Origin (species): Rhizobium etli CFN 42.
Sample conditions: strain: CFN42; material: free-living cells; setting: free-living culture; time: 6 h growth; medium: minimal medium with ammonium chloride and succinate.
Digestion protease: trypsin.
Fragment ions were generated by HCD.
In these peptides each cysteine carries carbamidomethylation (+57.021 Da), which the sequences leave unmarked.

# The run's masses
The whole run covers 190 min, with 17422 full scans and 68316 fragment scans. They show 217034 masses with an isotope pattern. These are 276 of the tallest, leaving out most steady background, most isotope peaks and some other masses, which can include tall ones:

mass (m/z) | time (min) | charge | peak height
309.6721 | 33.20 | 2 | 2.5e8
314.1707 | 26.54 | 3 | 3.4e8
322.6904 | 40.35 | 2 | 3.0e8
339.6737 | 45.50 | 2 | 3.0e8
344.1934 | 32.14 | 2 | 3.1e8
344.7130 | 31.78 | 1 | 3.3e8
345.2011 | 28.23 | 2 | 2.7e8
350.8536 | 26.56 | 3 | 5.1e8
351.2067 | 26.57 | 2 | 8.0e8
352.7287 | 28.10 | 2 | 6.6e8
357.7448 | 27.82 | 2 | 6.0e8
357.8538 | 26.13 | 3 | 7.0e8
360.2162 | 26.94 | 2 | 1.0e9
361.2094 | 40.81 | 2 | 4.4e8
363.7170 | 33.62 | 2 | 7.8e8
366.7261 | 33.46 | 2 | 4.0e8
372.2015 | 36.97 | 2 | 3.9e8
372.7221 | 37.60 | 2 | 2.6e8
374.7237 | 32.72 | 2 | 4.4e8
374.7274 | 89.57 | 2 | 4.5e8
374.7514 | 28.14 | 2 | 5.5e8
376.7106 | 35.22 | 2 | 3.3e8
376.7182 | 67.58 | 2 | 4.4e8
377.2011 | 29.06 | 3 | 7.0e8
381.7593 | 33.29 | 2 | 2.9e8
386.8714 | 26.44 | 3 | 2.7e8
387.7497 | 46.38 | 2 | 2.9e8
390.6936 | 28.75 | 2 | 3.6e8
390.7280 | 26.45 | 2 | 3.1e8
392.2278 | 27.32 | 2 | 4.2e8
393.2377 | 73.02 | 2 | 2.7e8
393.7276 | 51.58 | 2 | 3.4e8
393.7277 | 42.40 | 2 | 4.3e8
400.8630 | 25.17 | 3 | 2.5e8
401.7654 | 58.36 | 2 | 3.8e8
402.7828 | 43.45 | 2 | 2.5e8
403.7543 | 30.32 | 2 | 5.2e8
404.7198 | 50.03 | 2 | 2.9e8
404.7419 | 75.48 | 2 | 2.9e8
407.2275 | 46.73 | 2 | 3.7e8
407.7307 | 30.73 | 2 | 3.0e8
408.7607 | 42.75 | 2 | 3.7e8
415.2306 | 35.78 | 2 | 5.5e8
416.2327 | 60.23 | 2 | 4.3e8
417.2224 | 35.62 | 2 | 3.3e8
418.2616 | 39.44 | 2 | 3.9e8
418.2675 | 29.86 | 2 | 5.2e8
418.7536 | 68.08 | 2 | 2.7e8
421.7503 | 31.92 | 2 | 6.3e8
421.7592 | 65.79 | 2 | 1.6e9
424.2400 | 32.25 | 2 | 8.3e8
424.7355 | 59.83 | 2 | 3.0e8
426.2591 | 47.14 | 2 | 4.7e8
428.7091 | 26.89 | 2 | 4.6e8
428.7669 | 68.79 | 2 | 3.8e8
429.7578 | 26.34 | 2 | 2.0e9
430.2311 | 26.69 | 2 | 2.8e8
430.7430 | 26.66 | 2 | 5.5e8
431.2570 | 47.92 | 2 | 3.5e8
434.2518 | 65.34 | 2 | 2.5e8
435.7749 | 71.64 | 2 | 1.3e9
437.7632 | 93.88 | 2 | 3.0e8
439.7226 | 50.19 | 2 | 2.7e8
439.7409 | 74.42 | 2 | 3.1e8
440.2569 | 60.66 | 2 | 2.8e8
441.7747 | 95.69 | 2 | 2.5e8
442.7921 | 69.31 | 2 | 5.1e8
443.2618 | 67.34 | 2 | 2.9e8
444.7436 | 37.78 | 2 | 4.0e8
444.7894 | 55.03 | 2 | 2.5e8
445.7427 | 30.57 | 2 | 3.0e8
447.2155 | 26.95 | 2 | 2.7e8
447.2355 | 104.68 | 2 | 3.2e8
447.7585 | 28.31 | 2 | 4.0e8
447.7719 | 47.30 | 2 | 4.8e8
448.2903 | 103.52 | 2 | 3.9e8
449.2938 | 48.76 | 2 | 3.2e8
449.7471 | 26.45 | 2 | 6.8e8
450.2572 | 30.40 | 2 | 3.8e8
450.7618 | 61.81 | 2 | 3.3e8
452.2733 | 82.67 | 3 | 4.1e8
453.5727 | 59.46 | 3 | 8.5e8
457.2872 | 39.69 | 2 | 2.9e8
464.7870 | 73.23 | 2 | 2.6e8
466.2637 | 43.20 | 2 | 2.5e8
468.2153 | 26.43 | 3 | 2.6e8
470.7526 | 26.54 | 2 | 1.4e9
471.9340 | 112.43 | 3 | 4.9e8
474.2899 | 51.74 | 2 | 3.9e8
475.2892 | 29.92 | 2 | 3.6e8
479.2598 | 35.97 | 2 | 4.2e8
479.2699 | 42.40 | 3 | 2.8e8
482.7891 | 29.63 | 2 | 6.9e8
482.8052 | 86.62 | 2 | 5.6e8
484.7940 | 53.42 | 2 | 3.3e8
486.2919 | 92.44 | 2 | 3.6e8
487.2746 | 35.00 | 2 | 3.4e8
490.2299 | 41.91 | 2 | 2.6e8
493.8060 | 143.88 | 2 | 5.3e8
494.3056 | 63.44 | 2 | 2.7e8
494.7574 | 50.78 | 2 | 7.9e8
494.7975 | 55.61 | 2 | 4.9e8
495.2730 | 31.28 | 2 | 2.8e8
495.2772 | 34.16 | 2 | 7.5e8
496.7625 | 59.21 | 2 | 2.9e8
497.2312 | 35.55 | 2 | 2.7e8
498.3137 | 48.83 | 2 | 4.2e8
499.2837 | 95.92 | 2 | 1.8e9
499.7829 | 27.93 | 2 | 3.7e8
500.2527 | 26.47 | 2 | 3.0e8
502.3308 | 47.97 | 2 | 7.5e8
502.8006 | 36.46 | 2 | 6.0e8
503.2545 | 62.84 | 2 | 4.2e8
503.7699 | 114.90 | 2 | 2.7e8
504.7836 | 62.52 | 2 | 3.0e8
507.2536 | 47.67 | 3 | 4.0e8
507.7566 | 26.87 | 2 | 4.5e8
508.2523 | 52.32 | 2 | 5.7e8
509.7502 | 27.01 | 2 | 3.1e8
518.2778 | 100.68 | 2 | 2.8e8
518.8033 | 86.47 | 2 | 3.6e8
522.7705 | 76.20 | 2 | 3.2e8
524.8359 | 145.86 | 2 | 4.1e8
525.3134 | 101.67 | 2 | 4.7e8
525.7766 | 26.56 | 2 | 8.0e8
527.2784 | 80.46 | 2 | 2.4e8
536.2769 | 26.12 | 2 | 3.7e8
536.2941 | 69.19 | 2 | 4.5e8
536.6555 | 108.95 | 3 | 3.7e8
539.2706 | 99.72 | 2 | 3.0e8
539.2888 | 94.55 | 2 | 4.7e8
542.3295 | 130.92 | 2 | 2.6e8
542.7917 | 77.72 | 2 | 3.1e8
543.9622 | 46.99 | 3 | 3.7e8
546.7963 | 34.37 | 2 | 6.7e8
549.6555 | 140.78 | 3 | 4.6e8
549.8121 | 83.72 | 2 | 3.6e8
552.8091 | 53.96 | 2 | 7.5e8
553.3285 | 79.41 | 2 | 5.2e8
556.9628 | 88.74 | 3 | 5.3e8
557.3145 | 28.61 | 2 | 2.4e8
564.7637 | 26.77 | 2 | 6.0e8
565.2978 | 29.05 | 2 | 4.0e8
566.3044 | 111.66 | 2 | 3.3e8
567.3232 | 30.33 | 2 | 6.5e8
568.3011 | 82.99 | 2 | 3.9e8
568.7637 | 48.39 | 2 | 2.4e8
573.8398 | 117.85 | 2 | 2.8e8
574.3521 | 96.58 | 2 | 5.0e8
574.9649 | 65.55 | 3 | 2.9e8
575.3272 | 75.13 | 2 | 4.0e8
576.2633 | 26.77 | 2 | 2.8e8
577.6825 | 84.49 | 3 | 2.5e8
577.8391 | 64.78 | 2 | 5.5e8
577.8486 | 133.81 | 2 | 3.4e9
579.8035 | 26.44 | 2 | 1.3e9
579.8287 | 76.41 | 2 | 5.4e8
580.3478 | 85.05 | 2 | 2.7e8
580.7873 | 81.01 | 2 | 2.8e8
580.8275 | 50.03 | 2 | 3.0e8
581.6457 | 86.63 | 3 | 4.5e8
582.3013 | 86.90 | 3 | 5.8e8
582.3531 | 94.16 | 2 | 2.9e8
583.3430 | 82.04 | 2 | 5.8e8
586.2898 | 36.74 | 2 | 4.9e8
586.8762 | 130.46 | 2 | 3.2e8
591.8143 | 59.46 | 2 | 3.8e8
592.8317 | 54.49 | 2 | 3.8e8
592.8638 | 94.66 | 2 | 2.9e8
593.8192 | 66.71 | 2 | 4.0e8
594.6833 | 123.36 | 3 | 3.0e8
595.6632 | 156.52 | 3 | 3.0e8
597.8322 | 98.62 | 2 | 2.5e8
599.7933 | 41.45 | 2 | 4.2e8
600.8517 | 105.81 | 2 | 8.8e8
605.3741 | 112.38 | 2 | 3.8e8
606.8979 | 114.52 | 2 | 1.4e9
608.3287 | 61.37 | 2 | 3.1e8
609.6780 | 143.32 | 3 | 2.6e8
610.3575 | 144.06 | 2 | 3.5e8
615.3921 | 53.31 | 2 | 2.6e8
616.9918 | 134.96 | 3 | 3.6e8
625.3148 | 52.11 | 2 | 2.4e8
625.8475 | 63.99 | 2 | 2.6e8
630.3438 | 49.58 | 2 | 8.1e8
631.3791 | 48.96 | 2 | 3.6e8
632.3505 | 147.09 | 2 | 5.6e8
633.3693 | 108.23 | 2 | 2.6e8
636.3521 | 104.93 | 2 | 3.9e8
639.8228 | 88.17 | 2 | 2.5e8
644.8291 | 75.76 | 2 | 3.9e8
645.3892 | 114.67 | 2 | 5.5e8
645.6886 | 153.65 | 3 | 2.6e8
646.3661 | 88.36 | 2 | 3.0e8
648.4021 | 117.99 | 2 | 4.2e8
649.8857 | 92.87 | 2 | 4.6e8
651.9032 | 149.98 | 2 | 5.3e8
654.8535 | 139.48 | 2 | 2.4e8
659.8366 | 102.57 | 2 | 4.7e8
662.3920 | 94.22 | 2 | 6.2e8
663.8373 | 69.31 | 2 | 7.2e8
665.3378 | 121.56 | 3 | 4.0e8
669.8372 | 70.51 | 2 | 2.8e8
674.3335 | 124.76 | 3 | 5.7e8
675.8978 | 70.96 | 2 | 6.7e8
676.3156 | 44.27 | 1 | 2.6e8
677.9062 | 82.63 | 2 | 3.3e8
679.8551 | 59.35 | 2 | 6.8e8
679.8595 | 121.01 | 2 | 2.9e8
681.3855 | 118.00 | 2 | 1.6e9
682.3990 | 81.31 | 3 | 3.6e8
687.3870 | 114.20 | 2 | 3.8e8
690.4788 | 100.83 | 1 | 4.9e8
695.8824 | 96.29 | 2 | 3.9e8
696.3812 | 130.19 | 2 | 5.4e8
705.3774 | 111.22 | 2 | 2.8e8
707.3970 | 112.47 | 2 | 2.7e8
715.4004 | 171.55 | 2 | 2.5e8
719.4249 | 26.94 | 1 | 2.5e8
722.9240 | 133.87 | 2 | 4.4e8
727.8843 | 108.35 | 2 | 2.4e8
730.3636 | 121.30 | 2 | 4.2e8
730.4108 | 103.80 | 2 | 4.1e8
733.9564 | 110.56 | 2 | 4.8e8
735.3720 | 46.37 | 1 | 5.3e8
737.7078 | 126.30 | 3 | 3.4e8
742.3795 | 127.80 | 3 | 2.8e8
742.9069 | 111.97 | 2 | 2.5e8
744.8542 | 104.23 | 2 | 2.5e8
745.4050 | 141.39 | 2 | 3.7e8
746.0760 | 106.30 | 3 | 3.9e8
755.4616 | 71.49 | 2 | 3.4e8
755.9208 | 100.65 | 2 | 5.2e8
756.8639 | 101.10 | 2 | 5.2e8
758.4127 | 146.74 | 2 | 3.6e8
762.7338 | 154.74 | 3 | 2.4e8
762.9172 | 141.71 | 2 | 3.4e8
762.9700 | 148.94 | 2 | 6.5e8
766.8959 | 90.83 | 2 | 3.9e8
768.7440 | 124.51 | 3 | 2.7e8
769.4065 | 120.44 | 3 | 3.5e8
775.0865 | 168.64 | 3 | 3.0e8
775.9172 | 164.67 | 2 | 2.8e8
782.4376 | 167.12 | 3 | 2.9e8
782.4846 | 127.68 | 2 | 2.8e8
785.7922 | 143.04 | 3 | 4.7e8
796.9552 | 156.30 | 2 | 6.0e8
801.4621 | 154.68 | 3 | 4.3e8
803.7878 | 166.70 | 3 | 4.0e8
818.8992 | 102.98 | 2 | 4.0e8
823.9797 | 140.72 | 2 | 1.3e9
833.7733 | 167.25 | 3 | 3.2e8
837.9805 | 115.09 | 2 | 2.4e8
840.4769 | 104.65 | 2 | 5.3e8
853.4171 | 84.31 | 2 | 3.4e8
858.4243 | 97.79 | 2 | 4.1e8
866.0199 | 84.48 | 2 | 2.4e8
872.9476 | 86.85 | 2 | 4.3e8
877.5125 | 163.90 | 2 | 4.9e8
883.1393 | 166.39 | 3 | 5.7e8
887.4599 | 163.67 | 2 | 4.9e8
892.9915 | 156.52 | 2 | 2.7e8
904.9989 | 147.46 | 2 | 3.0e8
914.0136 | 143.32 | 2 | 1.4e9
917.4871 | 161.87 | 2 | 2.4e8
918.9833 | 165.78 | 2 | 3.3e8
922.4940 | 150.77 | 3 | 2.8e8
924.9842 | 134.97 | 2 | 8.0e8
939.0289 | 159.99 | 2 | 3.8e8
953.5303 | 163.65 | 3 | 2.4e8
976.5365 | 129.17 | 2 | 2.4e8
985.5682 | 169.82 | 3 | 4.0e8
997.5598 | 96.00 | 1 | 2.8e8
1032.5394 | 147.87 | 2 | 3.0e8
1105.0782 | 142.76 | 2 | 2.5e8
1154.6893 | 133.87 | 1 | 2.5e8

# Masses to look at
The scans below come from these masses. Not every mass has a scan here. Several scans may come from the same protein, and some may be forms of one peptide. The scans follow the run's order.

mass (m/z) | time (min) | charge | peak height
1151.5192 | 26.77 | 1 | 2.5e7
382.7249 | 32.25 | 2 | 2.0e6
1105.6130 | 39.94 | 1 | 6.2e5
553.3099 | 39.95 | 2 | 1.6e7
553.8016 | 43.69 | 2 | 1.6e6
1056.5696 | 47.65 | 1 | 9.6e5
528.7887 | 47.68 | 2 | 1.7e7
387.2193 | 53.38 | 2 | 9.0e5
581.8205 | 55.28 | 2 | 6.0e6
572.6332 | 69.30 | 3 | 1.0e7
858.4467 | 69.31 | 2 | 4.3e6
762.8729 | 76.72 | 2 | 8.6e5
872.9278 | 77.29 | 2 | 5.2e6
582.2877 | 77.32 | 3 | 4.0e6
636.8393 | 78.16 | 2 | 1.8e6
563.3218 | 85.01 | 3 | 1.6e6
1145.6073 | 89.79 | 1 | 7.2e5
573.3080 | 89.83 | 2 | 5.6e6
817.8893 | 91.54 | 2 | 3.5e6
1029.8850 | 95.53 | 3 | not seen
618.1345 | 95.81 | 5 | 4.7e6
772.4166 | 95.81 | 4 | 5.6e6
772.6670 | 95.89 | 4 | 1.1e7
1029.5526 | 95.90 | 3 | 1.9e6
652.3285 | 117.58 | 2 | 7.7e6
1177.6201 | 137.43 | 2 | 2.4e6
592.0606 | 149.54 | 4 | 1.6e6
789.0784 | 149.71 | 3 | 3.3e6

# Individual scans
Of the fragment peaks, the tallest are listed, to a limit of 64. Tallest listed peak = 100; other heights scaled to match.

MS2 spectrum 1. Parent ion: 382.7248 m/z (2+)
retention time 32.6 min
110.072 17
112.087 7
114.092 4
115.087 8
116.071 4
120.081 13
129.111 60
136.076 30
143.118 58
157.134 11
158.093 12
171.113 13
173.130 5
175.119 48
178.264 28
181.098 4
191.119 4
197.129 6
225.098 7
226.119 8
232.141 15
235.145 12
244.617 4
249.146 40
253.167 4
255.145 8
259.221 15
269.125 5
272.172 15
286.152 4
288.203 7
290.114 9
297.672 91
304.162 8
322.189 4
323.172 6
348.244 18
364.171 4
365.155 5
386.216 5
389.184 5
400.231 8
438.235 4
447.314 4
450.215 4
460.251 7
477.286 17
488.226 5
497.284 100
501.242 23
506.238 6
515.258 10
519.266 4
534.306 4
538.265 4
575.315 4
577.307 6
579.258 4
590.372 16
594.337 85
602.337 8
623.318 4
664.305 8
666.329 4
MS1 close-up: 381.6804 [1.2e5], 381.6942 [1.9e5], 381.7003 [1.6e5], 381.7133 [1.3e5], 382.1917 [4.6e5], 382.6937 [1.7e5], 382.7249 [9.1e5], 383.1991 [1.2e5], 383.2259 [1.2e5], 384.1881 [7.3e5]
Fragment ions:
m/z 112.087: imm. R-NH3
m/z 143.118: a2
m/z 158.093: y1-NH3
m/z 171.113: b2
m/z 175.119: y1
m/z 197.129: internal VP
m/z 226.119: internal PQ
m/z 249.146: y4(2+)
m/z 255.145: y2-NH3
m/z 272.172: y2
m/z 297.672: y5(2+)
m/z 323.172: internal PPQ
m/z 400.231: y3
m/z 497.284: y4
m/z 577.307: y5-NH3
m/z 594.337: y5
Sequences that fit:
1. AVPPQPR, probability 75%

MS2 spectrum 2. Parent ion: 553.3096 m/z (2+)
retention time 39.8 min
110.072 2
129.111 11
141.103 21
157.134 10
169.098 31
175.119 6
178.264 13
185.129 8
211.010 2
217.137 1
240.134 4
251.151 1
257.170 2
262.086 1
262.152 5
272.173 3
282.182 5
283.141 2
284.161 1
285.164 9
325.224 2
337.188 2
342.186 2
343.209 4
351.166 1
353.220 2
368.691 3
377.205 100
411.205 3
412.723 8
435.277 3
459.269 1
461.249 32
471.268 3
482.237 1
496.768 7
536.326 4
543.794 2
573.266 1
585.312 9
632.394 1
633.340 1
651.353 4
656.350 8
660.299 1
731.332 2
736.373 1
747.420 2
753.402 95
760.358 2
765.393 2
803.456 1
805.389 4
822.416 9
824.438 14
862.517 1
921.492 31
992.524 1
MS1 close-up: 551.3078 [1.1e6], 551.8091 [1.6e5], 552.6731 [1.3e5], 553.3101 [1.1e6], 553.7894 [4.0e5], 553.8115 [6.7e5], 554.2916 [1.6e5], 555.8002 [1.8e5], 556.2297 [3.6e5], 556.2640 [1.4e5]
Fragment ions:
m/z 141.103: internal AP-CO
m/z 157.134: a2
m/z 169.098: internal AP
m/z 175.119: y1
m/z 185.129: b2
m/z 240.134: internal APA
m/z 272.173: y2
m/z 282.182: b3
m/z 283.141: internal PAN
m/z 325.224: a4
m/z 337.188: internal APAP
m/z 343.209: y3
m/z 353.220: b4
m/z 368.691: y7-NH3(2+)
m/z 377.205: y7(2+)
m/z 412.723: y8(2+)
m/z 461.249: y9(2+)
m/z 471.268: y4
m/z 482.237: internal PANQA
m/z 496.768: y10(2+)
m/z 585.312: y5
m/z 656.350: y6
m/z 736.373: y7-NH3
m/z 753.402: y7
m/z 824.438: y8
m/z 921.492: y9
m/z 992.524: y10
Sequences that fit:
1. IAPAPANQAPR, probability 99%

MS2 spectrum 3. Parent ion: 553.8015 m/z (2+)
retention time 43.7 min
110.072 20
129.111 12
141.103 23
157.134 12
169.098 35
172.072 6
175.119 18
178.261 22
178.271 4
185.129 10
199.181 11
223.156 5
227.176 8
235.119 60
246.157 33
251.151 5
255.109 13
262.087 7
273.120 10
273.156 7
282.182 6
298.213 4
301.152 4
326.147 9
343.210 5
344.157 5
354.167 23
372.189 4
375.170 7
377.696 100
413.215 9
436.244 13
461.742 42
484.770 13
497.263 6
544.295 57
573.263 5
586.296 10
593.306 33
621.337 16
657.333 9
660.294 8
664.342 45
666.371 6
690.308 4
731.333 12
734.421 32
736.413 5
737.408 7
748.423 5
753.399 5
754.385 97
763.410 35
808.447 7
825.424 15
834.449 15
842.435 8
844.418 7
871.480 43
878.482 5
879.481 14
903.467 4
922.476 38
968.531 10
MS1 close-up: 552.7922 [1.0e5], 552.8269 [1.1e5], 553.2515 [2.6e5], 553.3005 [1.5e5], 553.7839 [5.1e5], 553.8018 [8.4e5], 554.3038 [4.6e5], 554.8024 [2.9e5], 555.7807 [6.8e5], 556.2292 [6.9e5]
Fragment ions:
m/z 157.134: a2
m/z 175.119: y1
m/z 185.129: b2
m/z 282.182: b3
m/z 343.210: y3
m/z 377.696: y7(2+)
m/z 413.215: y8(2+)
m/z 461.742: y9(2+)
m/z 497.263: y10(2+)
m/z 586.296: y5
m/z 657.333: y6
m/z 754.385: y7
m/z 825.424: y8
m/z 922.476: y9
Sequences that fit:
1. IAPAPANQ[Deamidated]APR, probability 50%
2. IAPAPAN[Deamidated]QAPR, probability 40%
Localization is not certain.

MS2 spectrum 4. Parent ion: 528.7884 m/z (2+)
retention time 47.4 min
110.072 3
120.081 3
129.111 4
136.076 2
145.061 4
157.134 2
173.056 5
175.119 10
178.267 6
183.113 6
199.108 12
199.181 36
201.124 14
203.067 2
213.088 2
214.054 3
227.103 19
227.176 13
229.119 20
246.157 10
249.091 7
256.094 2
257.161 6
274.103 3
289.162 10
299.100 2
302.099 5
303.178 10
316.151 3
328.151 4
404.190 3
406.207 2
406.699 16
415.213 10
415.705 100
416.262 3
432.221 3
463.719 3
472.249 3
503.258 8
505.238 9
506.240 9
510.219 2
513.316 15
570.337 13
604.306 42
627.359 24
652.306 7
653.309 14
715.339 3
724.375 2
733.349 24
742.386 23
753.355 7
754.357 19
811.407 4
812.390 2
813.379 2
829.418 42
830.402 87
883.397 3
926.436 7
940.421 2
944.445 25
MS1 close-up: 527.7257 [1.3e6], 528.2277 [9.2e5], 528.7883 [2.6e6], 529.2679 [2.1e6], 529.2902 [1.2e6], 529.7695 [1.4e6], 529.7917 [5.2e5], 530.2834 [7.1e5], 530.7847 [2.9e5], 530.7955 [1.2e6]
Fragment ions:
m/z 175.119: y1
m/z 199.108: internal PE-CO
m/z 199.181: a2
m/z 227.103: internal PE
m/z 227.176: b2
m/z 303.178: y2
m/z 328.151: internal PET
m/z 406.699: y7-H2O(2+)
m/z 415.705: y7(2+)
m/z 432.221: y3
m/z 472.249: y8(2+)
m/z 503.258: y4
m/z 604.306: y5
m/z 715.339: y6-H2O
m/z 733.349: y6
m/z 812.390: y7-H2O
m/z 813.379: y7-NH3
m/z 830.402: y7
Sequences that fit:
1. ILPETAEQR, probability 99%

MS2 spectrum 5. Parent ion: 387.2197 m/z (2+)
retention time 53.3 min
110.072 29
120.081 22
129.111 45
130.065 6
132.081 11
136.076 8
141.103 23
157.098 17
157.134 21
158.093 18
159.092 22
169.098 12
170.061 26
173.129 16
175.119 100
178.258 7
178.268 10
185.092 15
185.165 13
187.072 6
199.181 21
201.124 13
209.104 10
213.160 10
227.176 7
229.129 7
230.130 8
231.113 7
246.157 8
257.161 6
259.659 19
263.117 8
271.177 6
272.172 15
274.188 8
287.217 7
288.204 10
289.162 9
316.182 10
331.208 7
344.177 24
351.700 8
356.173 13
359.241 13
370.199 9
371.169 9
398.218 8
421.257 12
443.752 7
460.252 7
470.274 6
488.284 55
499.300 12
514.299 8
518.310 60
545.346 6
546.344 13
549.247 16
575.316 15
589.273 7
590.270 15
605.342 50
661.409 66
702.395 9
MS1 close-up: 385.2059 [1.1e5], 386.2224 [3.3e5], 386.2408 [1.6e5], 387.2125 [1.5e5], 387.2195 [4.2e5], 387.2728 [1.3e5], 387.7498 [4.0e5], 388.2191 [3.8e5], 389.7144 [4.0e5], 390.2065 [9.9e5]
Fragment ions:
m/z 120.081: imm. F
m/z 141.103: a2
m/z 158.093: y1-NH3
m/z 169.098: b2
m/z 175.119: y1
m/z 257.161: y2-NH3
m/z 259.659: y4(2+)
m/z 274.188: y2
m/z 351.700: y6(2+)
m/z 421.257: y3
m/z 518.310: y4
m/z 605.342: y5
m/z 702.395: y6
Sequences that fit:
1. APSPFVR, probability 99%

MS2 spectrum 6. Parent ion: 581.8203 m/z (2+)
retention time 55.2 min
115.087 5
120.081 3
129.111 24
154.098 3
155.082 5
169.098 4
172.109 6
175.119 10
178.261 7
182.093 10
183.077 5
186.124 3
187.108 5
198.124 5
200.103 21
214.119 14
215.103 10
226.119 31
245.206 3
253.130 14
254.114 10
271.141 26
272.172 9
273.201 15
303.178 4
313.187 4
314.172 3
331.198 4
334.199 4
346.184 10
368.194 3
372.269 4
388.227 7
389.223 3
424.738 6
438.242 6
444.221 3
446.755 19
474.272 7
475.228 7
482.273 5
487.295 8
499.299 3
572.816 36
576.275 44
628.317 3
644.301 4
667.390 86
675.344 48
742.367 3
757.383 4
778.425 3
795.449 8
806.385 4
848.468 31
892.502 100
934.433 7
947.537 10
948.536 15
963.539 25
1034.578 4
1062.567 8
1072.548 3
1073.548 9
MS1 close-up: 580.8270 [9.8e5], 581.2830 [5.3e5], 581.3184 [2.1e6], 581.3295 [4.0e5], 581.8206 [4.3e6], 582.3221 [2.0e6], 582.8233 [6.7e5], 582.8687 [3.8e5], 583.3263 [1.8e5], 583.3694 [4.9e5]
Fragment ions:
m/z 169.098: internal AP
m/z 172.109: a2
m/z 175.119: y1
m/z 182.093: b2-H2O
m/z 183.077: b2-NH3
m/z 198.124: internal PQ-CO
m/z 200.103: b2
m/z 226.119: internal PQ
m/z 253.130: b3-H2O
m/z 254.114: b3-NH3
m/z 271.141: b3
m/z 272.172: y2
m/z 334.199: y6(2+)
m/z 368.194: b4
m/z 438.242: y8-NH3(2+)
m/z 446.755: y8(2+)
m/z 482.273: y9(2+)
m/z 499.299: y4
m/z 572.816: prec-H2O(2+)
m/z 576.275: b6-NH3
m/z 667.390: y6
m/z 778.425: y7-NH3
m/z 795.449: y7
m/z 892.502: y8
m/z 963.539: y9
m/z 1034.578: y10
Sequences that fit:
1. QAAPQPANLPR, probability 99%

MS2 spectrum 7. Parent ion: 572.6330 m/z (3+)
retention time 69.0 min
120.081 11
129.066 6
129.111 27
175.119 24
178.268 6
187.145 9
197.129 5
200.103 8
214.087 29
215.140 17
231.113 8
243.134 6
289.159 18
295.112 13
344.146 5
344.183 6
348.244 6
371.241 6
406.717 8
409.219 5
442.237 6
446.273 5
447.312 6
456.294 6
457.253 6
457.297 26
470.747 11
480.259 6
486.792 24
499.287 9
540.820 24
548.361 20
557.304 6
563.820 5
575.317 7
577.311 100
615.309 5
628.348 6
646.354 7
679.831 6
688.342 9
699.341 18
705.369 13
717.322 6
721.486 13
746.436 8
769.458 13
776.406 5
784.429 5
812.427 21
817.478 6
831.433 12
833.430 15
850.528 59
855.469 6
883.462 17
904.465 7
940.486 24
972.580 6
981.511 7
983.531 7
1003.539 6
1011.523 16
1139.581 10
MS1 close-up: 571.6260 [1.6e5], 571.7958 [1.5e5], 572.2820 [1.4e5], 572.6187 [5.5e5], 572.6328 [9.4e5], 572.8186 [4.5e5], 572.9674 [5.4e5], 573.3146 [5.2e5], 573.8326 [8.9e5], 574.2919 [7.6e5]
Fragment ions:
m/z 120.081: imm. F
m/z 129.066: internal AG
m/z 175.119: y1
m/z 200.103: internal AQ
m/z 289.159: y5(2+)
m/z 344.183: y6-H2O(2+)
m/z 406.717: b8(2+)
m/z 409.219: y3
m/z 442.237: b9(2+)
m/z 470.747: b10(2+)
m/z 480.259: y4
m/z 577.311: y5
m/z 688.342: y6-NH3
m/z 699.341: b7
m/z 705.369: y6
m/z 776.406: y7
m/z 784.429: a8
m/z 812.427: b8
m/z 833.430: y8
m/z 855.469: a9
m/z 883.462: b9
m/z 904.465: y9
m/z 940.486: b10
m/z 983.531: a11
m/z 1011.523: b11
m/z 1139.581: b12
Sequences that fit:
1. ASERPSALAGAQPASFR, probability 99%

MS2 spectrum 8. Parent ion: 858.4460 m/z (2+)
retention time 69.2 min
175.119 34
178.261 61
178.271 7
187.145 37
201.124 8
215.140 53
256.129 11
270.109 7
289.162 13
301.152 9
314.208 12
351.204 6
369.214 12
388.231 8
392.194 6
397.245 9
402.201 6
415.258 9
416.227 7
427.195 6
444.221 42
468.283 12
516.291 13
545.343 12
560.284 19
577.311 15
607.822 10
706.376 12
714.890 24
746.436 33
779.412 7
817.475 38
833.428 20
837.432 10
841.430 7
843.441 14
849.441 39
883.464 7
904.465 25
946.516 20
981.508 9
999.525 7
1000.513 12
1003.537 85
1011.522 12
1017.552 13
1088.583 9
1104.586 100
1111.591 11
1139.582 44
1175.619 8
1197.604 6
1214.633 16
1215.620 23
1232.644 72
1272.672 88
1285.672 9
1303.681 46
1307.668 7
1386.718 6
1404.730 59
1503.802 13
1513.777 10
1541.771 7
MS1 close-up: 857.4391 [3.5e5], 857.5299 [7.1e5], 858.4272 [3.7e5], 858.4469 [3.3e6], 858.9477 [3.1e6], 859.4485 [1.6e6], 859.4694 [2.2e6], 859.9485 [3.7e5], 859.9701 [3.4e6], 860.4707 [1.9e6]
The same neutral mass as scan 7, at another charge and at about the same time. Shared peaks include that scan's b9, b11, b12, y1, y5, y8 and y9.
Fragment ions:
m/z 175.119: y1
m/z 256.129: internal PSA
m/z 270.109: b3-H2O
m/z 369.214: internal PSAL
m/z 392.194: y3-NH3
m/z 416.227: a4
m/z 427.195: b4-NH3
m/z 444.221: b4
m/z 560.284: y5-NH3
m/z 577.311: y5
m/z 706.376: y14-NH3(2+)
m/z 714.890: y14(2+)
m/z 779.412: y15(2+)
m/z 833.428: y8
m/z 849.441: prec-H2O(2+)
m/z 883.464: b9
m/z 904.465: y9
m/z 1011.522: b11
m/z 1017.552: y10
m/z 1088.583: y11
m/z 1111.591: a12
m/z 1139.582: b12
m/z 1175.619: y12
m/z 1272.672: y13
m/z 1307.668: b14
m/z 1513.777: a16
m/z 1541.771: b16
Sequences that fit:
1. ASERPSALAGAQPASFR, probability 99%

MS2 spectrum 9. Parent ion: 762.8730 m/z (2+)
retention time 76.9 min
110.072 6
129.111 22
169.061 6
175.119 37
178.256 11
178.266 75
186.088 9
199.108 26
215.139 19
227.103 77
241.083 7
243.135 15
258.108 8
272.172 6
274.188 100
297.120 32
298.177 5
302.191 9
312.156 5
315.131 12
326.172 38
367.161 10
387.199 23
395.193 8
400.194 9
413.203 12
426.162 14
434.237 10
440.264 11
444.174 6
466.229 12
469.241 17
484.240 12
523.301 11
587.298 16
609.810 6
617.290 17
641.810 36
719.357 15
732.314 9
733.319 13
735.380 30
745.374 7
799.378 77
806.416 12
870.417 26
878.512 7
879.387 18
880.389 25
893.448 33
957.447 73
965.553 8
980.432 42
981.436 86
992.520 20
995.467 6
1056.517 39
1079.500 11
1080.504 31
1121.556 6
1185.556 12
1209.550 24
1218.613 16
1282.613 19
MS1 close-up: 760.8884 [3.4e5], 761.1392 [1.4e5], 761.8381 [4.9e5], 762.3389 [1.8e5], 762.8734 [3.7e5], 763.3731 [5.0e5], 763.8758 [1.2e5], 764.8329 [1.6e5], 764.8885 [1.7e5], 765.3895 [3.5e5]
Fragment ions:
m/z 175.119: y1
m/z 215.139: a2
m/z 243.135: b2
m/z 272.172: y2
m/z 326.172: internal PEV
m/z 400.194: y7(2+)
m/z 413.203: internal PEVS
m/z 440.264: y4
m/z 484.240: internal PEVSA
m/z 523.301: y5-CH4SO
m/z 587.298: y5
m/z 609.810: y12-CH4SO(2+)
m/z 641.810: y12(2+)
m/z 735.380: y7-CH4SO
m/z 799.378: y7
m/z 806.416: y8-CH4SO
m/z 870.417: y8
m/z 893.448: y9-CH4SO
m/z 957.447: y9
m/z 992.520: y10-CH4SO
m/z 1056.517: y10
m/z 1121.556: y11-CH4SO
m/z 1185.556: y11
m/z 1218.613: y12-CH4SO
m/z 1282.613: y12
Sequences that fit:
1. IEPEVSAPDM[Oxidation]PAPR, probability 99%

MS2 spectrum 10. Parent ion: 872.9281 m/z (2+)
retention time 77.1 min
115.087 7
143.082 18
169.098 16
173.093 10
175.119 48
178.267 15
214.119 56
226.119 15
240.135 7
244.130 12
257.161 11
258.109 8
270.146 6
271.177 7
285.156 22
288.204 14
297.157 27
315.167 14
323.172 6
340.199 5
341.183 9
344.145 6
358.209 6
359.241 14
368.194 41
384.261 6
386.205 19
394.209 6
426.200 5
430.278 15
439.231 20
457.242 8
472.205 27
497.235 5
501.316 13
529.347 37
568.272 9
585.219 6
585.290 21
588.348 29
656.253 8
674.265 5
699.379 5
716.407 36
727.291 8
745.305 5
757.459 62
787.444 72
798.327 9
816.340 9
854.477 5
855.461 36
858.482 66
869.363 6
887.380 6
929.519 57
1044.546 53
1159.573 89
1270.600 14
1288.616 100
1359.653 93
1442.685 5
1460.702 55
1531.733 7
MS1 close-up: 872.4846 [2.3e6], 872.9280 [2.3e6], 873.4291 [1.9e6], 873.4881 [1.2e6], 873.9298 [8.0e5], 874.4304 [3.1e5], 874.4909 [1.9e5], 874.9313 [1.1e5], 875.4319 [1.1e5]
Fragment ions:
m/z 115.087: a2
m/z 143.082: b2
m/z 173.093: internal AT
m/z 175.119: y1
m/z 214.119: b3
m/z 226.119: internal AAT-H2O
m/z 244.130: internal AAT
m/z 257.161: a4
m/z 258.109: internal DAA
m/z 271.177: y2-NH3
m/z 285.156: b4
m/z 288.204: y2
m/z 315.167: internal AAAT
m/z 358.209: a5
m/z 359.241: y3
m/z 368.194: b5-H2O
m/z 386.205: b5
m/z 430.278: y4
m/z 439.231: b6-H2O
m/z 457.242: b6
m/z 501.316: y5
m/z 568.272: b7-H2O
m/z 588.348: y6
m/z 699.379: y7-NH3
m/z 716.407: y7
m/z 787.444: y8
m/z 798.327: b9-H2O
m/z 816.340: b9
m/z 858.482: y9
m/z 869.363: b10-H2O
m/z 887.380: b10
m/z 929.519: y10
m/z 1044.546: y11
m/z 1159.573: y12
m/z 1270.600: y13-H2O
m/z 1288.616: y13
m/z 1359.653: y14
m/z 1442.685: y15-H2O
m/z 1460.702: y15
m/z 1531.733: y16
Sequences that fit:
1. AAAATAEDDAAAQSAAAIR, probability 99%

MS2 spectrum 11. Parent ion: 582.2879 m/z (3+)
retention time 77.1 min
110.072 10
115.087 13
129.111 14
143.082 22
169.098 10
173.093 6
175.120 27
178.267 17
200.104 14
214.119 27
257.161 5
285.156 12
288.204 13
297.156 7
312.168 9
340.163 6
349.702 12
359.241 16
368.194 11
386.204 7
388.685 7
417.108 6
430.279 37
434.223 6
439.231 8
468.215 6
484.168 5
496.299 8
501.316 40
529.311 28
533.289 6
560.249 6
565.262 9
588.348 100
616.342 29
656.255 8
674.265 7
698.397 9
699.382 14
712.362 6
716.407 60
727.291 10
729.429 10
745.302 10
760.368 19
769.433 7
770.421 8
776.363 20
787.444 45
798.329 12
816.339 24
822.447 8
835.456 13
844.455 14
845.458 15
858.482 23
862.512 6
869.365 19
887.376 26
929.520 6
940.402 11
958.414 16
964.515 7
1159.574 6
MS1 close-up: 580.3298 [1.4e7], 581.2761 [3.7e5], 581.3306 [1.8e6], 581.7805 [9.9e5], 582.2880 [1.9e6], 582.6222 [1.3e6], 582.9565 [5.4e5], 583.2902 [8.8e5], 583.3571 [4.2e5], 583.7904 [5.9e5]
The same neutral mass as scan 10, in a different charge state and at about the same time. Shared peaks include scan 10's y4, y5, y6, y7, y8, y9, y10 and y12.
Fragment ions:
m/z 115.087: a2
m/z 143.082: b2
m/z 173.093: internal AT
m/z 175.120: y1
m/z 200.104: internal AQ
m/z 214.119: b3
m/z 257.161: a4
m/z 285.156: b4
m/z 288.204: y2
m/z 349.702: y7-H2O(2+)
m/z 359.241: y3
m/z 368.194: b5-H2O
m/z 386.204: b5
m/z 430.279: y4
m/z 439.231: b6-H2O
m/z 501.316: y5
m/z 588.348: y6
m/z 698.397: y7-H2O
m/z 699.382: y7-NH3
m/z 716.407: y7
m/z 769.433: y8-H2O
m/z 770.421: y8-NH3
m/z 787.444: y8
m/z 798.329: b9-H2O
m/z 816.339: b9
m/z 858.482: y9
m/z 869.365: b10-H2O
m/z 887.376: b10
m/z 929.520: y10
m/z 940.402: b11-H2O
m/z 958.414: b11
m/z 1159.574: y12
Sequences that fit:
1. AAAATAEDDAAAQSAAAIR, probability 99%

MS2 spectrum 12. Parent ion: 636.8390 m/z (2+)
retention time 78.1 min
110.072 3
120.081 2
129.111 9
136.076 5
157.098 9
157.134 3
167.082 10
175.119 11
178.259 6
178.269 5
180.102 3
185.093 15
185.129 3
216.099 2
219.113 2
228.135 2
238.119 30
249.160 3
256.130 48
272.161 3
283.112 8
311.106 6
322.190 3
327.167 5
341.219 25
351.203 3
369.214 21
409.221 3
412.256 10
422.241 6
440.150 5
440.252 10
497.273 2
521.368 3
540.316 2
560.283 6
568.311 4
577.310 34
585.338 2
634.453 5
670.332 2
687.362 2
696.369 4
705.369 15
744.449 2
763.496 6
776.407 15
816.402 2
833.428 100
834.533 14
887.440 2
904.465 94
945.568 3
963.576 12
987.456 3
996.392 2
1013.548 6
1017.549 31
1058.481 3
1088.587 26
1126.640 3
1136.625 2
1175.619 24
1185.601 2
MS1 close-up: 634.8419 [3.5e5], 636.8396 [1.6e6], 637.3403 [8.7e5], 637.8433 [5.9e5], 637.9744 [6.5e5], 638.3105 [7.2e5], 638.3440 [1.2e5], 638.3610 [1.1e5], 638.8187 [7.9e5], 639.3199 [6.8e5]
Against scan 7, this peptide measures about 443.21 Da lighter. The peaks in common include scan 7's y1, y3, y5, y6, y7, y8 and y9. Moved by the same mass: scan 7's b7 to 256.130 (b3 here), b8 to 369.214 (b4 here), b9 to 440.252 (b5 here), b10 to 497.273 (b6 here), b11 to 568.311 (b7 here).
Fragment ions:
m/z 120.081: imm. F
m/z 157.098: a2
m/z 157.134: internal AL-CO
m/z 167.082: b2-H2O
m/z 175.119: y1
m/z 185.093: b2
m/z 185.129: internal AL
m/z 228.135: a3
m/z 238.119: b3-H2O
m/z 256.130: b3
m/z 272.161: internal SAL
m/z 322.190: y2
m/z 341.219: a4
m/z 351.203: b4-H2O
m/z 369.214: b4
m/z 409.221: y3
m/z 412.256: a5
m/z 422.241: b5-H2O
m/z 440.252: b5
m/z 497.273: b6
m/z 540.316: a7
m/z 560.283: y5-NH3
m/z 568.311: b7
m/z 577.310: y5
m/z 687.362: y6-H2O
m/z 696.369: b8
m/z 705.369: y6
m/z 776.407: y7
m/z 816.402: y8-NH3
m/z 833.428: y8
m/z 887.440: y9-NH3
m/z 904.465: y9
m/z 1017.549: y10
m/z 1088.587: y11
m/z 1175.619: y12
Sequences that fit:
1. PSALAGAQPASFR, probability 99%

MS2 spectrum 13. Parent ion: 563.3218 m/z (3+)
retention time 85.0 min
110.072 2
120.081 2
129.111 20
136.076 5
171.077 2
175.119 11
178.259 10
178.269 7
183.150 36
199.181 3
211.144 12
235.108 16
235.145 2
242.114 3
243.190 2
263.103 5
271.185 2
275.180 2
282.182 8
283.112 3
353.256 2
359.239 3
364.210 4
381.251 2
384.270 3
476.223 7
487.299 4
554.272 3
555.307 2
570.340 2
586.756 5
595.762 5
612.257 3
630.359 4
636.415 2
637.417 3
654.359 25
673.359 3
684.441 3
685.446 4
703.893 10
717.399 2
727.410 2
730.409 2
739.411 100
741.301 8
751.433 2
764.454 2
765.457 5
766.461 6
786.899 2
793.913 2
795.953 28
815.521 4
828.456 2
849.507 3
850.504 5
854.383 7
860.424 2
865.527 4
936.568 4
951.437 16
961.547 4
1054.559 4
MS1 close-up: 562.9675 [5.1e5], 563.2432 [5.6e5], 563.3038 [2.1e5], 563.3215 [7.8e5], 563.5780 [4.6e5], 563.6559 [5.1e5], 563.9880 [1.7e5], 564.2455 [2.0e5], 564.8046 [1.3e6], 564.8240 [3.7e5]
Fragment ions:
m/z 175.119: y1
m/z 183.150: a2
m/z 211.144: b2
m/z 282.182: b3
m/z 353.256: a4
m/z 364.210: y7(2+)
m/z 381.251: b4
m/z 630.359: y6
m/z 654.359: y12(2+)
m/z 703.893: y13(2+)
m/z 727.410: y7
m/z 730.409: y14-H2O(2+)
m/z 739.411: y14(2+)
m/z 795.953: y15(2+)
m/z 828.456: y8
m/z 961.547: b9
m/z 1054.559: y10
Sequences that fit:
1. PIAVPRPETPPVSTAR, probability 99%

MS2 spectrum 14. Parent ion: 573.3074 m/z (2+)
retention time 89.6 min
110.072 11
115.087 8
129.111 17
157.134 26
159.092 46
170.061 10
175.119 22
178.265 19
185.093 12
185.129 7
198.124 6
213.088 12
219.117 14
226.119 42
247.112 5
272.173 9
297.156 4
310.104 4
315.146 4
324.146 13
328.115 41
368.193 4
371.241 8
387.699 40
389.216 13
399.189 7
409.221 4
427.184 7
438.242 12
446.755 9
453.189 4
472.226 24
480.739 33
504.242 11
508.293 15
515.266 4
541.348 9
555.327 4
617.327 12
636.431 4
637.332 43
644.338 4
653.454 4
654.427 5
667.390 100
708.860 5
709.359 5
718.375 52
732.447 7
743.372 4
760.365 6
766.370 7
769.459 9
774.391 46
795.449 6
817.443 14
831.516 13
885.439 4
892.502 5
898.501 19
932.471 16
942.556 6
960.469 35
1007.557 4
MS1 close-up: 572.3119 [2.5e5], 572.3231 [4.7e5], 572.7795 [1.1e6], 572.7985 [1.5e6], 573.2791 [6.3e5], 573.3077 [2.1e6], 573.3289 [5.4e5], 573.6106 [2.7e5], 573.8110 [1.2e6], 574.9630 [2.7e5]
Compared with scan 6, this peptide measures about 17.03 Da lighter. The peaks in common include scan 6's y1, y2, y6, y7, y8 and y8(2+).
Fragment ions:
m/z 175.119: y1
m/z 226.119: a3
m/z 272.173: y2
m/z 297.156: internal APQ
m/z 368.193: internal AAPQ
m/z 438.242: y8-NH3(2+)
m/z 446.755: y8(2+)
m/z 667.390: y6
m/z 795.449: y7
m/z 892.502: y8
Sequences that fit:
1. [Gln->pyro-Glu]-QAAPQPANLPR, probability 98%
Likely interfering peptide: DPDVTIDVDR [z=2] - b2 213.088, b3 328.115, y3 389.216, b4 427.184, y4 504.242, y5 617.327, y6 718.375, y7 817.443, y8 932.471

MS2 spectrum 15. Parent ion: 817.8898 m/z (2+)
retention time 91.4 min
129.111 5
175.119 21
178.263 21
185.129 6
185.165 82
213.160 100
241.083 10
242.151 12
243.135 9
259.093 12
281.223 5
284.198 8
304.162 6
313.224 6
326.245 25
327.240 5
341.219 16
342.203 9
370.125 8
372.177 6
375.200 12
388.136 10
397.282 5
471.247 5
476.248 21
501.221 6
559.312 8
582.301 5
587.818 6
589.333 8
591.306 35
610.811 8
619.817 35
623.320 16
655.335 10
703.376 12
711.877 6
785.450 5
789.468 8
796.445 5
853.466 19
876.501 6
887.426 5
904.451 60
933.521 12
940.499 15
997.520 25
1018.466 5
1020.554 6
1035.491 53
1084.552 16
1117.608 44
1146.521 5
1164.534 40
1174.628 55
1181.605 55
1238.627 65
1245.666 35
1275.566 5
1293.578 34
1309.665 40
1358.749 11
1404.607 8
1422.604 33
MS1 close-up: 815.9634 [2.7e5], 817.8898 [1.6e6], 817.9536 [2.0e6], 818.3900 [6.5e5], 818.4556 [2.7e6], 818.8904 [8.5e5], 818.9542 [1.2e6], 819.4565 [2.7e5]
Fragment ions:
m/z 175.119: y1
m/z 185.165: a2
m/z 213.160: b2
m/z 241.083: internal EE-H2O
m/z 243.135: internal LE
m/z 259.093: internal EE
m/z 304.162: y2
m/z 342.203: b3
m/z 370.125: internal EEE-H2O
m/z 372.177: internal LEE
m/z 375.200: y3
m/z 388.136: internal EEE
m/z 471.247: b4
m/z 476.248: y4
m/z 501.221: internal LEEE
m/z 589.333: y5
m/z 703.376: y6
m/z 887.426: y8-NH3
m/z 904.451: y8
m/z 1018.466: y9-NH3
m/z 1035.491: y9
m/z 1146.521: y10-H2O
m/z 1164.534: y10
m/z 1275.566: y11-H2O
m/z 1293.578: y11
m/z 1404.607: y12-H2O
Sequences that fit:
1. VLEEEMSNNLTAER, probability 99%

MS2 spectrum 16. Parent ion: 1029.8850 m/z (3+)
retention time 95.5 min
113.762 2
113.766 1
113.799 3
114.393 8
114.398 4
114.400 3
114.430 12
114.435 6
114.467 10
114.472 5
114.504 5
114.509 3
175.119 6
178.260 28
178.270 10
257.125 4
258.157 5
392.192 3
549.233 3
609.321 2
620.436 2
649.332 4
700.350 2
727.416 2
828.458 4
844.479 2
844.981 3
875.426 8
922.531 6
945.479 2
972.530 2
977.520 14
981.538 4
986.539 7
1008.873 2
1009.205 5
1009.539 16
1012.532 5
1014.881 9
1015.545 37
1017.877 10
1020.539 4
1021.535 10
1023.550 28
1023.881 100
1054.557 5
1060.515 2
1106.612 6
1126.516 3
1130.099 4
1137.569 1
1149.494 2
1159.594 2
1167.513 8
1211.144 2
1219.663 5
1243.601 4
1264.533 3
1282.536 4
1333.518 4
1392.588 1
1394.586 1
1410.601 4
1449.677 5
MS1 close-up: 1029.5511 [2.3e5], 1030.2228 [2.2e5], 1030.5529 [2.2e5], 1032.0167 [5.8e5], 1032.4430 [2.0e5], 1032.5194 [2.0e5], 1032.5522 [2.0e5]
Fragment ions:
m/z 175.119: y1
m/z 649.332: b5
m/z 700.350: b12(2+)
m/z 727.416: y7
m/z 828.458: y8
m/z 844.479: y16(2+)
m/z 844.981: y16(2+)+i
m/z 875.426: b7
m/z 922.531: y17(2+)
m/z 986.539: y27(3+)
m/z 1023.550: prec-H2O(3+)
m/z 1023.881: prec-NH3(3+)
m/z 1054.557: y10
m/z 1106.612: y21(2+)
m/z 1130.099: b20(2+)
m/z 1211.144: y23-NH3(2+)
m/z 1219.663: y23(2+)
m/z 1243.601: b11
Sequences that fit:
1. ESLYRPEPAAERPIAVPRPETPPVSTAR at M+1, probability 90%

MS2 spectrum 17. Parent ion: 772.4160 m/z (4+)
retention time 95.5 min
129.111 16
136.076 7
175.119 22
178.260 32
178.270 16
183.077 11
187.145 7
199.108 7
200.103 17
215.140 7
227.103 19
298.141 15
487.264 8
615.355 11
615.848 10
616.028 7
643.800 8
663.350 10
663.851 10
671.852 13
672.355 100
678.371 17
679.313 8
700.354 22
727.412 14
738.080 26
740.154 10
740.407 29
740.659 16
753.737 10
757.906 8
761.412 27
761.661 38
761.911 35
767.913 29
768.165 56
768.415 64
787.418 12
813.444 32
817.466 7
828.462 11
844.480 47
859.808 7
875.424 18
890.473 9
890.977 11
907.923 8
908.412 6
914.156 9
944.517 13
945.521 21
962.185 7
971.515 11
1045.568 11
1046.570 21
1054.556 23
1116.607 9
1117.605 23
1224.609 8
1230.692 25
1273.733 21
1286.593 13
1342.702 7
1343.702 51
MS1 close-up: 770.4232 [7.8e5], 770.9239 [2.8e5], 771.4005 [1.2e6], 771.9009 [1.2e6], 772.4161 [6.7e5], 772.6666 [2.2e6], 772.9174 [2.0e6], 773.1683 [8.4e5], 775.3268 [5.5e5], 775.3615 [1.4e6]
Against scan 13, the neutral mass is about 1398.69 Da heavier. The peaks in common include that scan's y1, y7, y8 and y10.
Fragment ions:
m/z 136.076: imm. Y
m/z 175.119: y1
m/z 298.141: internal EPA
m/z 615.355: y17(3+)
m/z 678.371: b18(3+)
m/z 700.354: b12(2+)
m/z 727.412: y7
m/z 738.080: y21(3+)
m/z 740.154: y27(4+)
m/z 740.407: y27(4+)+i
m/z 740.659: y27(4+)+2i
m/z 753.737: b20(3+)
m/z 767.913: prec-H2O(4+)
m/z 768.165: prec-NH3(4+)
m/z 768.415: prec-NH3(4+)+i
m/z 787.418: b21(3+)
m/z 813.444: y23(3+)
m/z 828.462: y8
m/z 844.480: y16(2+)
m/z 875.424: b7
m/z 890.473: b16(2+)
m/z 890.977: b16(2+)+i
m/z 914.156: b25(3+)
m/z 971.515: b27(3+)
m/z 1054.556: y10
Sequences that fit:
1. ESLYRPEPAAERPIAVPRPETPPVSTAR, probability 90%
Likely interfering peptide: AQPEATGADAISLAAR [z=2] - b2 200.103, y10 944.517, y11 1045.568, y12 1116.607, y14 1342.702

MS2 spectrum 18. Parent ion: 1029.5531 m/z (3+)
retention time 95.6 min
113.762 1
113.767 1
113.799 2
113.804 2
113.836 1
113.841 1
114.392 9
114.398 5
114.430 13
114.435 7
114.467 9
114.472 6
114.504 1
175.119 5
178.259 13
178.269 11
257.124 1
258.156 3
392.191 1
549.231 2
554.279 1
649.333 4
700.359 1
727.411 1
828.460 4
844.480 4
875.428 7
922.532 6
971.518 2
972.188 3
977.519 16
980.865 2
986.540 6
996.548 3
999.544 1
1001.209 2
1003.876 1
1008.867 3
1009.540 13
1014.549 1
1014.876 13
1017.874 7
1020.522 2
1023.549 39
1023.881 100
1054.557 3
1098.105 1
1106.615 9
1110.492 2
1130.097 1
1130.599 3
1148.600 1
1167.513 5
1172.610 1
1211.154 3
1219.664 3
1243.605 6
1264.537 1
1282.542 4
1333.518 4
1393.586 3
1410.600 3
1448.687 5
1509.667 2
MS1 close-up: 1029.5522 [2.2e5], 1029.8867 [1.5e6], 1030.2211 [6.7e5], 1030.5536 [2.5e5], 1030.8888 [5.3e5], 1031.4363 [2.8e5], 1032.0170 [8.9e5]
Same neutral mass as scan 17, in a different charge state and at about the same time. The peaks in common include that scan's b7, b12(2+), y1, y7, y8, y10 and y16(2+).
Fragment ions:
m/z 175.119: y1
m/z 649.333: b5
m/z 700.359: b12(2+)
m/z 727.411: y7
m/z 828.460: y8
m/z 844.480: y16(2+)
m/z 875.428: b7
m/z 922.532: y17(2+)
m/z 986.540: y27(3+)
m/z 1023.549: prec-H2O(3+)
m/z 1023.881: prec-NH3(3+)
m/z 1054.557: y10
m/z 1098.105: y21-NH3(2+)
m/z 1106.615: y21(2+)
m/z 1130.097: b20(2+)
m/z 1130.599: b20(2+)+i
m/z 1211.154: y23-NH3(2+)
m/z 1219.664: y23(2+)
m/z 1243.605: b11
Sequences that fit:
1. ESLYRPEPAAERPIAVPRPETPPVSTAR, probability 90%

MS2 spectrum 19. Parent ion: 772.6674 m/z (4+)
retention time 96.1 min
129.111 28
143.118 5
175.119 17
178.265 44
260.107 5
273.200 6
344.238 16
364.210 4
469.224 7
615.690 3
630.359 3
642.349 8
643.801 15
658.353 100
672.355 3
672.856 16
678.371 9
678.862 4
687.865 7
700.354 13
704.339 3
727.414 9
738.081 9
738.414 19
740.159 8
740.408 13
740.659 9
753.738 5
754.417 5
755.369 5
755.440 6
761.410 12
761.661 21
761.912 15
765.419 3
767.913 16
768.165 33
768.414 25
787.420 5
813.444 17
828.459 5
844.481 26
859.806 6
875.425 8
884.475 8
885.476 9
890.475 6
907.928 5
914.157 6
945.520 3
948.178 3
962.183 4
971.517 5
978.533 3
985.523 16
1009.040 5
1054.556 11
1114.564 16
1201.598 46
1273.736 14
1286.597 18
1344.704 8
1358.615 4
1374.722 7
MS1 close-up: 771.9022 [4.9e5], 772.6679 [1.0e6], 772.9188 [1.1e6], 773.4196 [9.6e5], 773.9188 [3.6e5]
Fragment ions:
m/z 175.119: y1
m/z 364.210: y7(2+)
m/z 630.359: y6
m/z 678.371: b18(3+)
m/z 700.354: b12(2+)
m/z 727.414: y7
m/z 738.081: y21(3+)
m/z 738.414: y21(3+)+i
m/z 740.159: y27(4+)
m/z 740.408: y27(4+)+i
m/z 740.659: y27(4+)+2i
m/z 753.738: b20(3+)
m/z 767.913: prec-H2O(4+)
m/z 768.165: prec-NH3(4+)
m/z 768.414: prec-NH3(4+)+i
m/z 787.420: b21(3+)
m/z 813.444: y23(3+)
m/z 828.459: y8
m/z 844.481: y16(2+)
m/z 875.425: b7
m/z 890.475: b16(2+)
m/z 914.157: b25(3+)
m/z 971.517: b27(3+)
m/z 978.533: y18-NH3(2+)
m/z 1054.556: y10
m/z 1114.564: b10
Sequences that fit:
1. ESLYRPEPAAERPIAVPRPETPPVSTAR at M+1, probability 90%

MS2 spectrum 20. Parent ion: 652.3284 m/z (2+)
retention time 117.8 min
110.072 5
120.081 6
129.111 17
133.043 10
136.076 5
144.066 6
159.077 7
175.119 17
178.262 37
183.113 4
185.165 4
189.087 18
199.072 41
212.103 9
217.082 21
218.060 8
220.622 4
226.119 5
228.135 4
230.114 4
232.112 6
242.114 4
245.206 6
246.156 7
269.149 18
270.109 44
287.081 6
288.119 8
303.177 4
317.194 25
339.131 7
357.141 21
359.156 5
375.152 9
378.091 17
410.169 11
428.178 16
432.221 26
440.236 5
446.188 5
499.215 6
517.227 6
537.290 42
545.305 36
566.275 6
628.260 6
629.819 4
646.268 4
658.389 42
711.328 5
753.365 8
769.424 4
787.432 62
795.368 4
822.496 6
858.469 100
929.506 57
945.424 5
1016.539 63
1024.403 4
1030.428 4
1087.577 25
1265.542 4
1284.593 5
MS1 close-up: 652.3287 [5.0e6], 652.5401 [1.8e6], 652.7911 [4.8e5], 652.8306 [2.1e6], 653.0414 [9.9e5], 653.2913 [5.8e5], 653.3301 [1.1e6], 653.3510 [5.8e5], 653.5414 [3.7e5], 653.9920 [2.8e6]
Fragment ions:
m/z 159.077: internal AS
m/z 175.119: y1
m/z 189.087: a2
m/z 199.072: b2-H2O
m/z 212.103: internal ASA-H2O
m/z 217.082: b2
m/z 230.114: internal ASA
m/z 246.156: y2
m/z 270.109: b3-H2O
m/z 288.119: b3
m/z 317.194: y3
m/z 357.141: b4-H2O
m/z 359.156: internal SAAE
m/z 375.152: b4
m/z 428.178: b5-H2O
m/z 432.221: y4
m/z 446.188: b5
m/z 499.215: b6-H2O
m/z 517.227: b6
m/z 545.305: y5
m/z 628.260: b7-H2O
m/z 646.268: b7
m/z 658.389: y6
m/z 769.424: y7-H2O
m/z 787.432: y7
m/z 858.469: y8
m/z 929.506: y9
m/z 1016.539: y10
m/z 1087.577: y11
Sequences that fit:
1. DTASAAEILDAAR, probability 99%

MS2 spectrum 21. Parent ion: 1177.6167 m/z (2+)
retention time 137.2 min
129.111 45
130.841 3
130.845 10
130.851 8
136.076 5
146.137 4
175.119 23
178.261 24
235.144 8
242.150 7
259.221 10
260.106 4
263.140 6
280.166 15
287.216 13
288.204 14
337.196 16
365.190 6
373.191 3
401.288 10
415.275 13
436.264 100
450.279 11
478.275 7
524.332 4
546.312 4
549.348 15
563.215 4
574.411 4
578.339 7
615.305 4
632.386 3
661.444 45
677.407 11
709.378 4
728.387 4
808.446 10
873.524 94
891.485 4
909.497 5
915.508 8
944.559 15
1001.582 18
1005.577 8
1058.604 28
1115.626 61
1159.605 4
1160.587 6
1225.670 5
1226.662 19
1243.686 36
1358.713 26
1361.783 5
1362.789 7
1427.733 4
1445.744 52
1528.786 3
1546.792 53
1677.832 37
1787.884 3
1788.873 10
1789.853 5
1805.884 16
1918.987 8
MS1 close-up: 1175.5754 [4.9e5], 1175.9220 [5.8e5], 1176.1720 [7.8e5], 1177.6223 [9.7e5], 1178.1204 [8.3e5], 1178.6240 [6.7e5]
Fragment ions: nothing assigned
Sequences that fit: no confident match

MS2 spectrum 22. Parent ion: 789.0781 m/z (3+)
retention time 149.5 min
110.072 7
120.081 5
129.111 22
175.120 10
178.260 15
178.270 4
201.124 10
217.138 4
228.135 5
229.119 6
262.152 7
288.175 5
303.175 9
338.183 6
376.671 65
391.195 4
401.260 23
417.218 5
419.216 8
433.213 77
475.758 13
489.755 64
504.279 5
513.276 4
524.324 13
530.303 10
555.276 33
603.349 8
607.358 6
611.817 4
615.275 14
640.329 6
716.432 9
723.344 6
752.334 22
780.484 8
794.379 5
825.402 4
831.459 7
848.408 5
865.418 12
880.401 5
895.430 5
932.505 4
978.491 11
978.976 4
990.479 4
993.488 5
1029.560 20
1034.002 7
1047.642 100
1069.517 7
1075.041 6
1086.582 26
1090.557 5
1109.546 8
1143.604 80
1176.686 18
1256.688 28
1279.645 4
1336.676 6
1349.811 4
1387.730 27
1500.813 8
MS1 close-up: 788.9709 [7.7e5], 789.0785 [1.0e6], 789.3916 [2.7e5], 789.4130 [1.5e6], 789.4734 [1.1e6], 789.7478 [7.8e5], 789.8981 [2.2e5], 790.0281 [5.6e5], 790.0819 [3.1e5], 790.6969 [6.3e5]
Fragment ions:
m/z 110.072: imm. H
m/z 175.120: y1
m/z 201.124: internal VE-CO
m/z 228.135: internal IGG
m/z 229.119: internal VE
m/z 262.152: y2
m/z 376.671: b6(2+)
m/z 391.195: y3
m/z 433.213: b7(2+)
m/z 489.755: b8(2+)
m/z 504.279: y4
m/z 555.276: b9(2+)
m/z 603.349: y5
m/z 611.817: b10(2+)
m/z 615.275: b5
m/z 640.329: b11(2+)
m/z 716.432: y6
m/z 752.334: b6
m/z 825.402: b15(2+)
m/z 831.459: y7
m/z 865.418: b7
m/z 932.505: y8
m/z 1029.560: y9
m/z 1086.582: y10
m/z 1109.546: b9
m/z 1143.604: y11
m/z 1256.688: y12
m/z 1279.645: b11
m/z 1336.676: b12
m/z 1387.730: y13
m/z 1500.813: y14
Sequences that fit:
1. RDDVEHLIMIGGPTDIVIESR, probability 99%

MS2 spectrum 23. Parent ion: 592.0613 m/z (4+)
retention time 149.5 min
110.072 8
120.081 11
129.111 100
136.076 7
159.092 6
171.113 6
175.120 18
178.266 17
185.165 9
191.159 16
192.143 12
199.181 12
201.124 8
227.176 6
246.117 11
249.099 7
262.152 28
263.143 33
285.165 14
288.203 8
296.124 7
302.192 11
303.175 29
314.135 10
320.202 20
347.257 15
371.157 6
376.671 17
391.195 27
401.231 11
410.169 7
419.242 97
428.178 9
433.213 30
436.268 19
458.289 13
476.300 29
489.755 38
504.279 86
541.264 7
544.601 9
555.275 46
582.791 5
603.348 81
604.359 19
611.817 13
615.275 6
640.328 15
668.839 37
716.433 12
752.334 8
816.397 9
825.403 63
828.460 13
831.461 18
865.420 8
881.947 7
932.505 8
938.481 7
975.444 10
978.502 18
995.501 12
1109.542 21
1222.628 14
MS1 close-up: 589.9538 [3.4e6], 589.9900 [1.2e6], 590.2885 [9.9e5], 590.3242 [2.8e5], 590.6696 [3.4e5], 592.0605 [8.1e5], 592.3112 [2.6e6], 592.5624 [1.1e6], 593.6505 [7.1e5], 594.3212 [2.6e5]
Same neutral mass as scan 22, at another charge and at about the same time. The peaks in common include scan 22's y1, y2, y3, y4, y5, y6, y7 and y8.
Fragment ions:
m/z 110.072: imm. H
m/z 171.113: internal IG
m/z 175.120: y1
m/z 199.181: internal LI-CO
m/z 227.176: internal LI
m/z 262.152: y2
m/z 296.124: internal PTD-H2O
m/z 314.135: internal PTD
m/z 371.157: internal GPTD
m/z 376.671: b6(2+)
m/z 391.195: y3
m/z 433.213: b7(2+)
m/z 489.755: b8(2+)
m/z 504.279: y4
m/z 555.275: b9(2+)
m/z 603.348: y5
m/z 611.817: b10(2+)
m/z 615.275: b5
m/z 640.328: b11(2+)
m/z 668.839: b12(2+)
m/z 716.433: y6
m/z 752.334: b6
m/z 816.397: b15-H2O(2+)
m/z 825.403: b15(2+)
m/z 831.461: y7
m/z 865.420: b7
m/z 881.947: b16(2+)
m/z 932.505: y8
m/z 978.502: b8
m/z 1109.542: b9
m/z 1222.628: b10
Sequences that fit:
1. RDDVEHLIMIGGPTDIVIESR, probability 99%

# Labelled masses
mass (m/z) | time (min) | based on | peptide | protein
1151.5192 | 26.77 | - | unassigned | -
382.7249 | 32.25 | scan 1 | AVPPQPR (uncertain) | Hypothetical conserved protein (Q2K7S9), if the peptide is right
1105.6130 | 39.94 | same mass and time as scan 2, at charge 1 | IAPAPANQAPR | Hypothetical conserved protein (Q2K7S9)
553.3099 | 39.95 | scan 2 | IAPAPANQAPR | Hypothetical conserved protein (Q2K7S9)
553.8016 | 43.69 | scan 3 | IAPAPANQ[Deamidated]APR (site uncertain) | Hypothetical conserved protein (Q2K7S9)
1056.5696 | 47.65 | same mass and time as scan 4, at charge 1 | ILPETAEQR | Hypothetical conserved protein (Q2K7S9)
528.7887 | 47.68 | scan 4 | ILPETAEQR | Hypothetical conserved protein (Q2K7S9)
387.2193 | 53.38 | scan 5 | APSPFVR | Hypothetical conserved protein (Q2K7S9)
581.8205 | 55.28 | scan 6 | QAAPQPANLPR | Hypothetical conserved protein (Q2K7S9)
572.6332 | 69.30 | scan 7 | ASERPSALAGAQPASFR | Hypothetical conserved protein (Q2K7S9)
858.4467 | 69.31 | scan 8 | ASERPSALAGAQPASFR | Hypothetical conserved protein (Q2K7S9)
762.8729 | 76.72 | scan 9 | IEPEVSAPDM[Oxidation]PAPR | Hypothetical conserved protein (Q2K7S9)
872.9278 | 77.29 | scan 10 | AAAATAEDDAAAQSAAAIR | Hypothetical conserved protein (Q2K7S9)
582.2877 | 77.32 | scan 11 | AAAATAEDDAAAQSAAAIR | Hypothetical conserved protein (Q2K7S9)
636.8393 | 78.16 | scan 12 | PSALAGAQPASFR | Hypothetical conserved protein (Q2K7S9)
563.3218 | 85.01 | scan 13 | PIAVPRPETPPVSTAR | Hypothetical conserved protein (Q2K7S9)
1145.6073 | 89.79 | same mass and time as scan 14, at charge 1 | [Gln->pyro-Glu]-QAAPQPANLPR | Hypothetical conserved protein (Q2K7S9)
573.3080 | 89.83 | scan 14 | [Gln->pyro-Glu]-QAAPQPANLPR | Hypothetical conserved protein (Q2K7S9)
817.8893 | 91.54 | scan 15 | VLEEEMSNNLTAER | Hypothetical conserved protein (Q2K7S9)
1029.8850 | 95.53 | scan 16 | ESLYRPEPAAERPIAVPRPETPPVSTAR at M+1 | Hypothetical conserved protein (Q2K7S9)
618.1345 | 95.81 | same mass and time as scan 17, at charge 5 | ESLYRPEPAAERPIAVPRPETPPVSTAR | Hypothetical conserved protein (Q2K7S9)
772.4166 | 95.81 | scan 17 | ESLYRPEPAAERPIAVPRPETPPVSTAR | Hypothetical conserved protein (Q2K7S9)
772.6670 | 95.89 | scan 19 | ESLYRPEPAAERPIAVPRPETPPVSTAR at M+1 | Hypothetical conserved protein (Q2K7S9)
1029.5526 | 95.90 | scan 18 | ESLYRPEPAAERPIAVPRPETPPVSTAR | Hypothetical conserved protein (Q2K7S9)
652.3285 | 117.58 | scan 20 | DTASAAEILDAAR | Hypothetical conserved protein (Q2K7S9)
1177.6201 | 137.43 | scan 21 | unassigned | -
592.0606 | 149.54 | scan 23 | RDDVEHLIMIGGPTDIVIESR | Hypothetical conserved protein (Q2K7S9)
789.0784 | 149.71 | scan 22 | RDDVEHLIMIGGPTDIVIESR | Hypothetical conserved protein (Q2K7S9)

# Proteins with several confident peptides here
- Scans 2, 3, 4, 5, 6, 7, 8, 9, 10, 11, 12, 13, 14, 15, 16, 17, 18, 19, 20, 22 and 23: 13 peptides of Hypothetical conserved protein (RHE_CH02327, Q2K7S9). These scans cover residues 38-44, 72-129, 198-227, 236-268 and 274-309 of its 341 residues. Scan 1 may belong here too.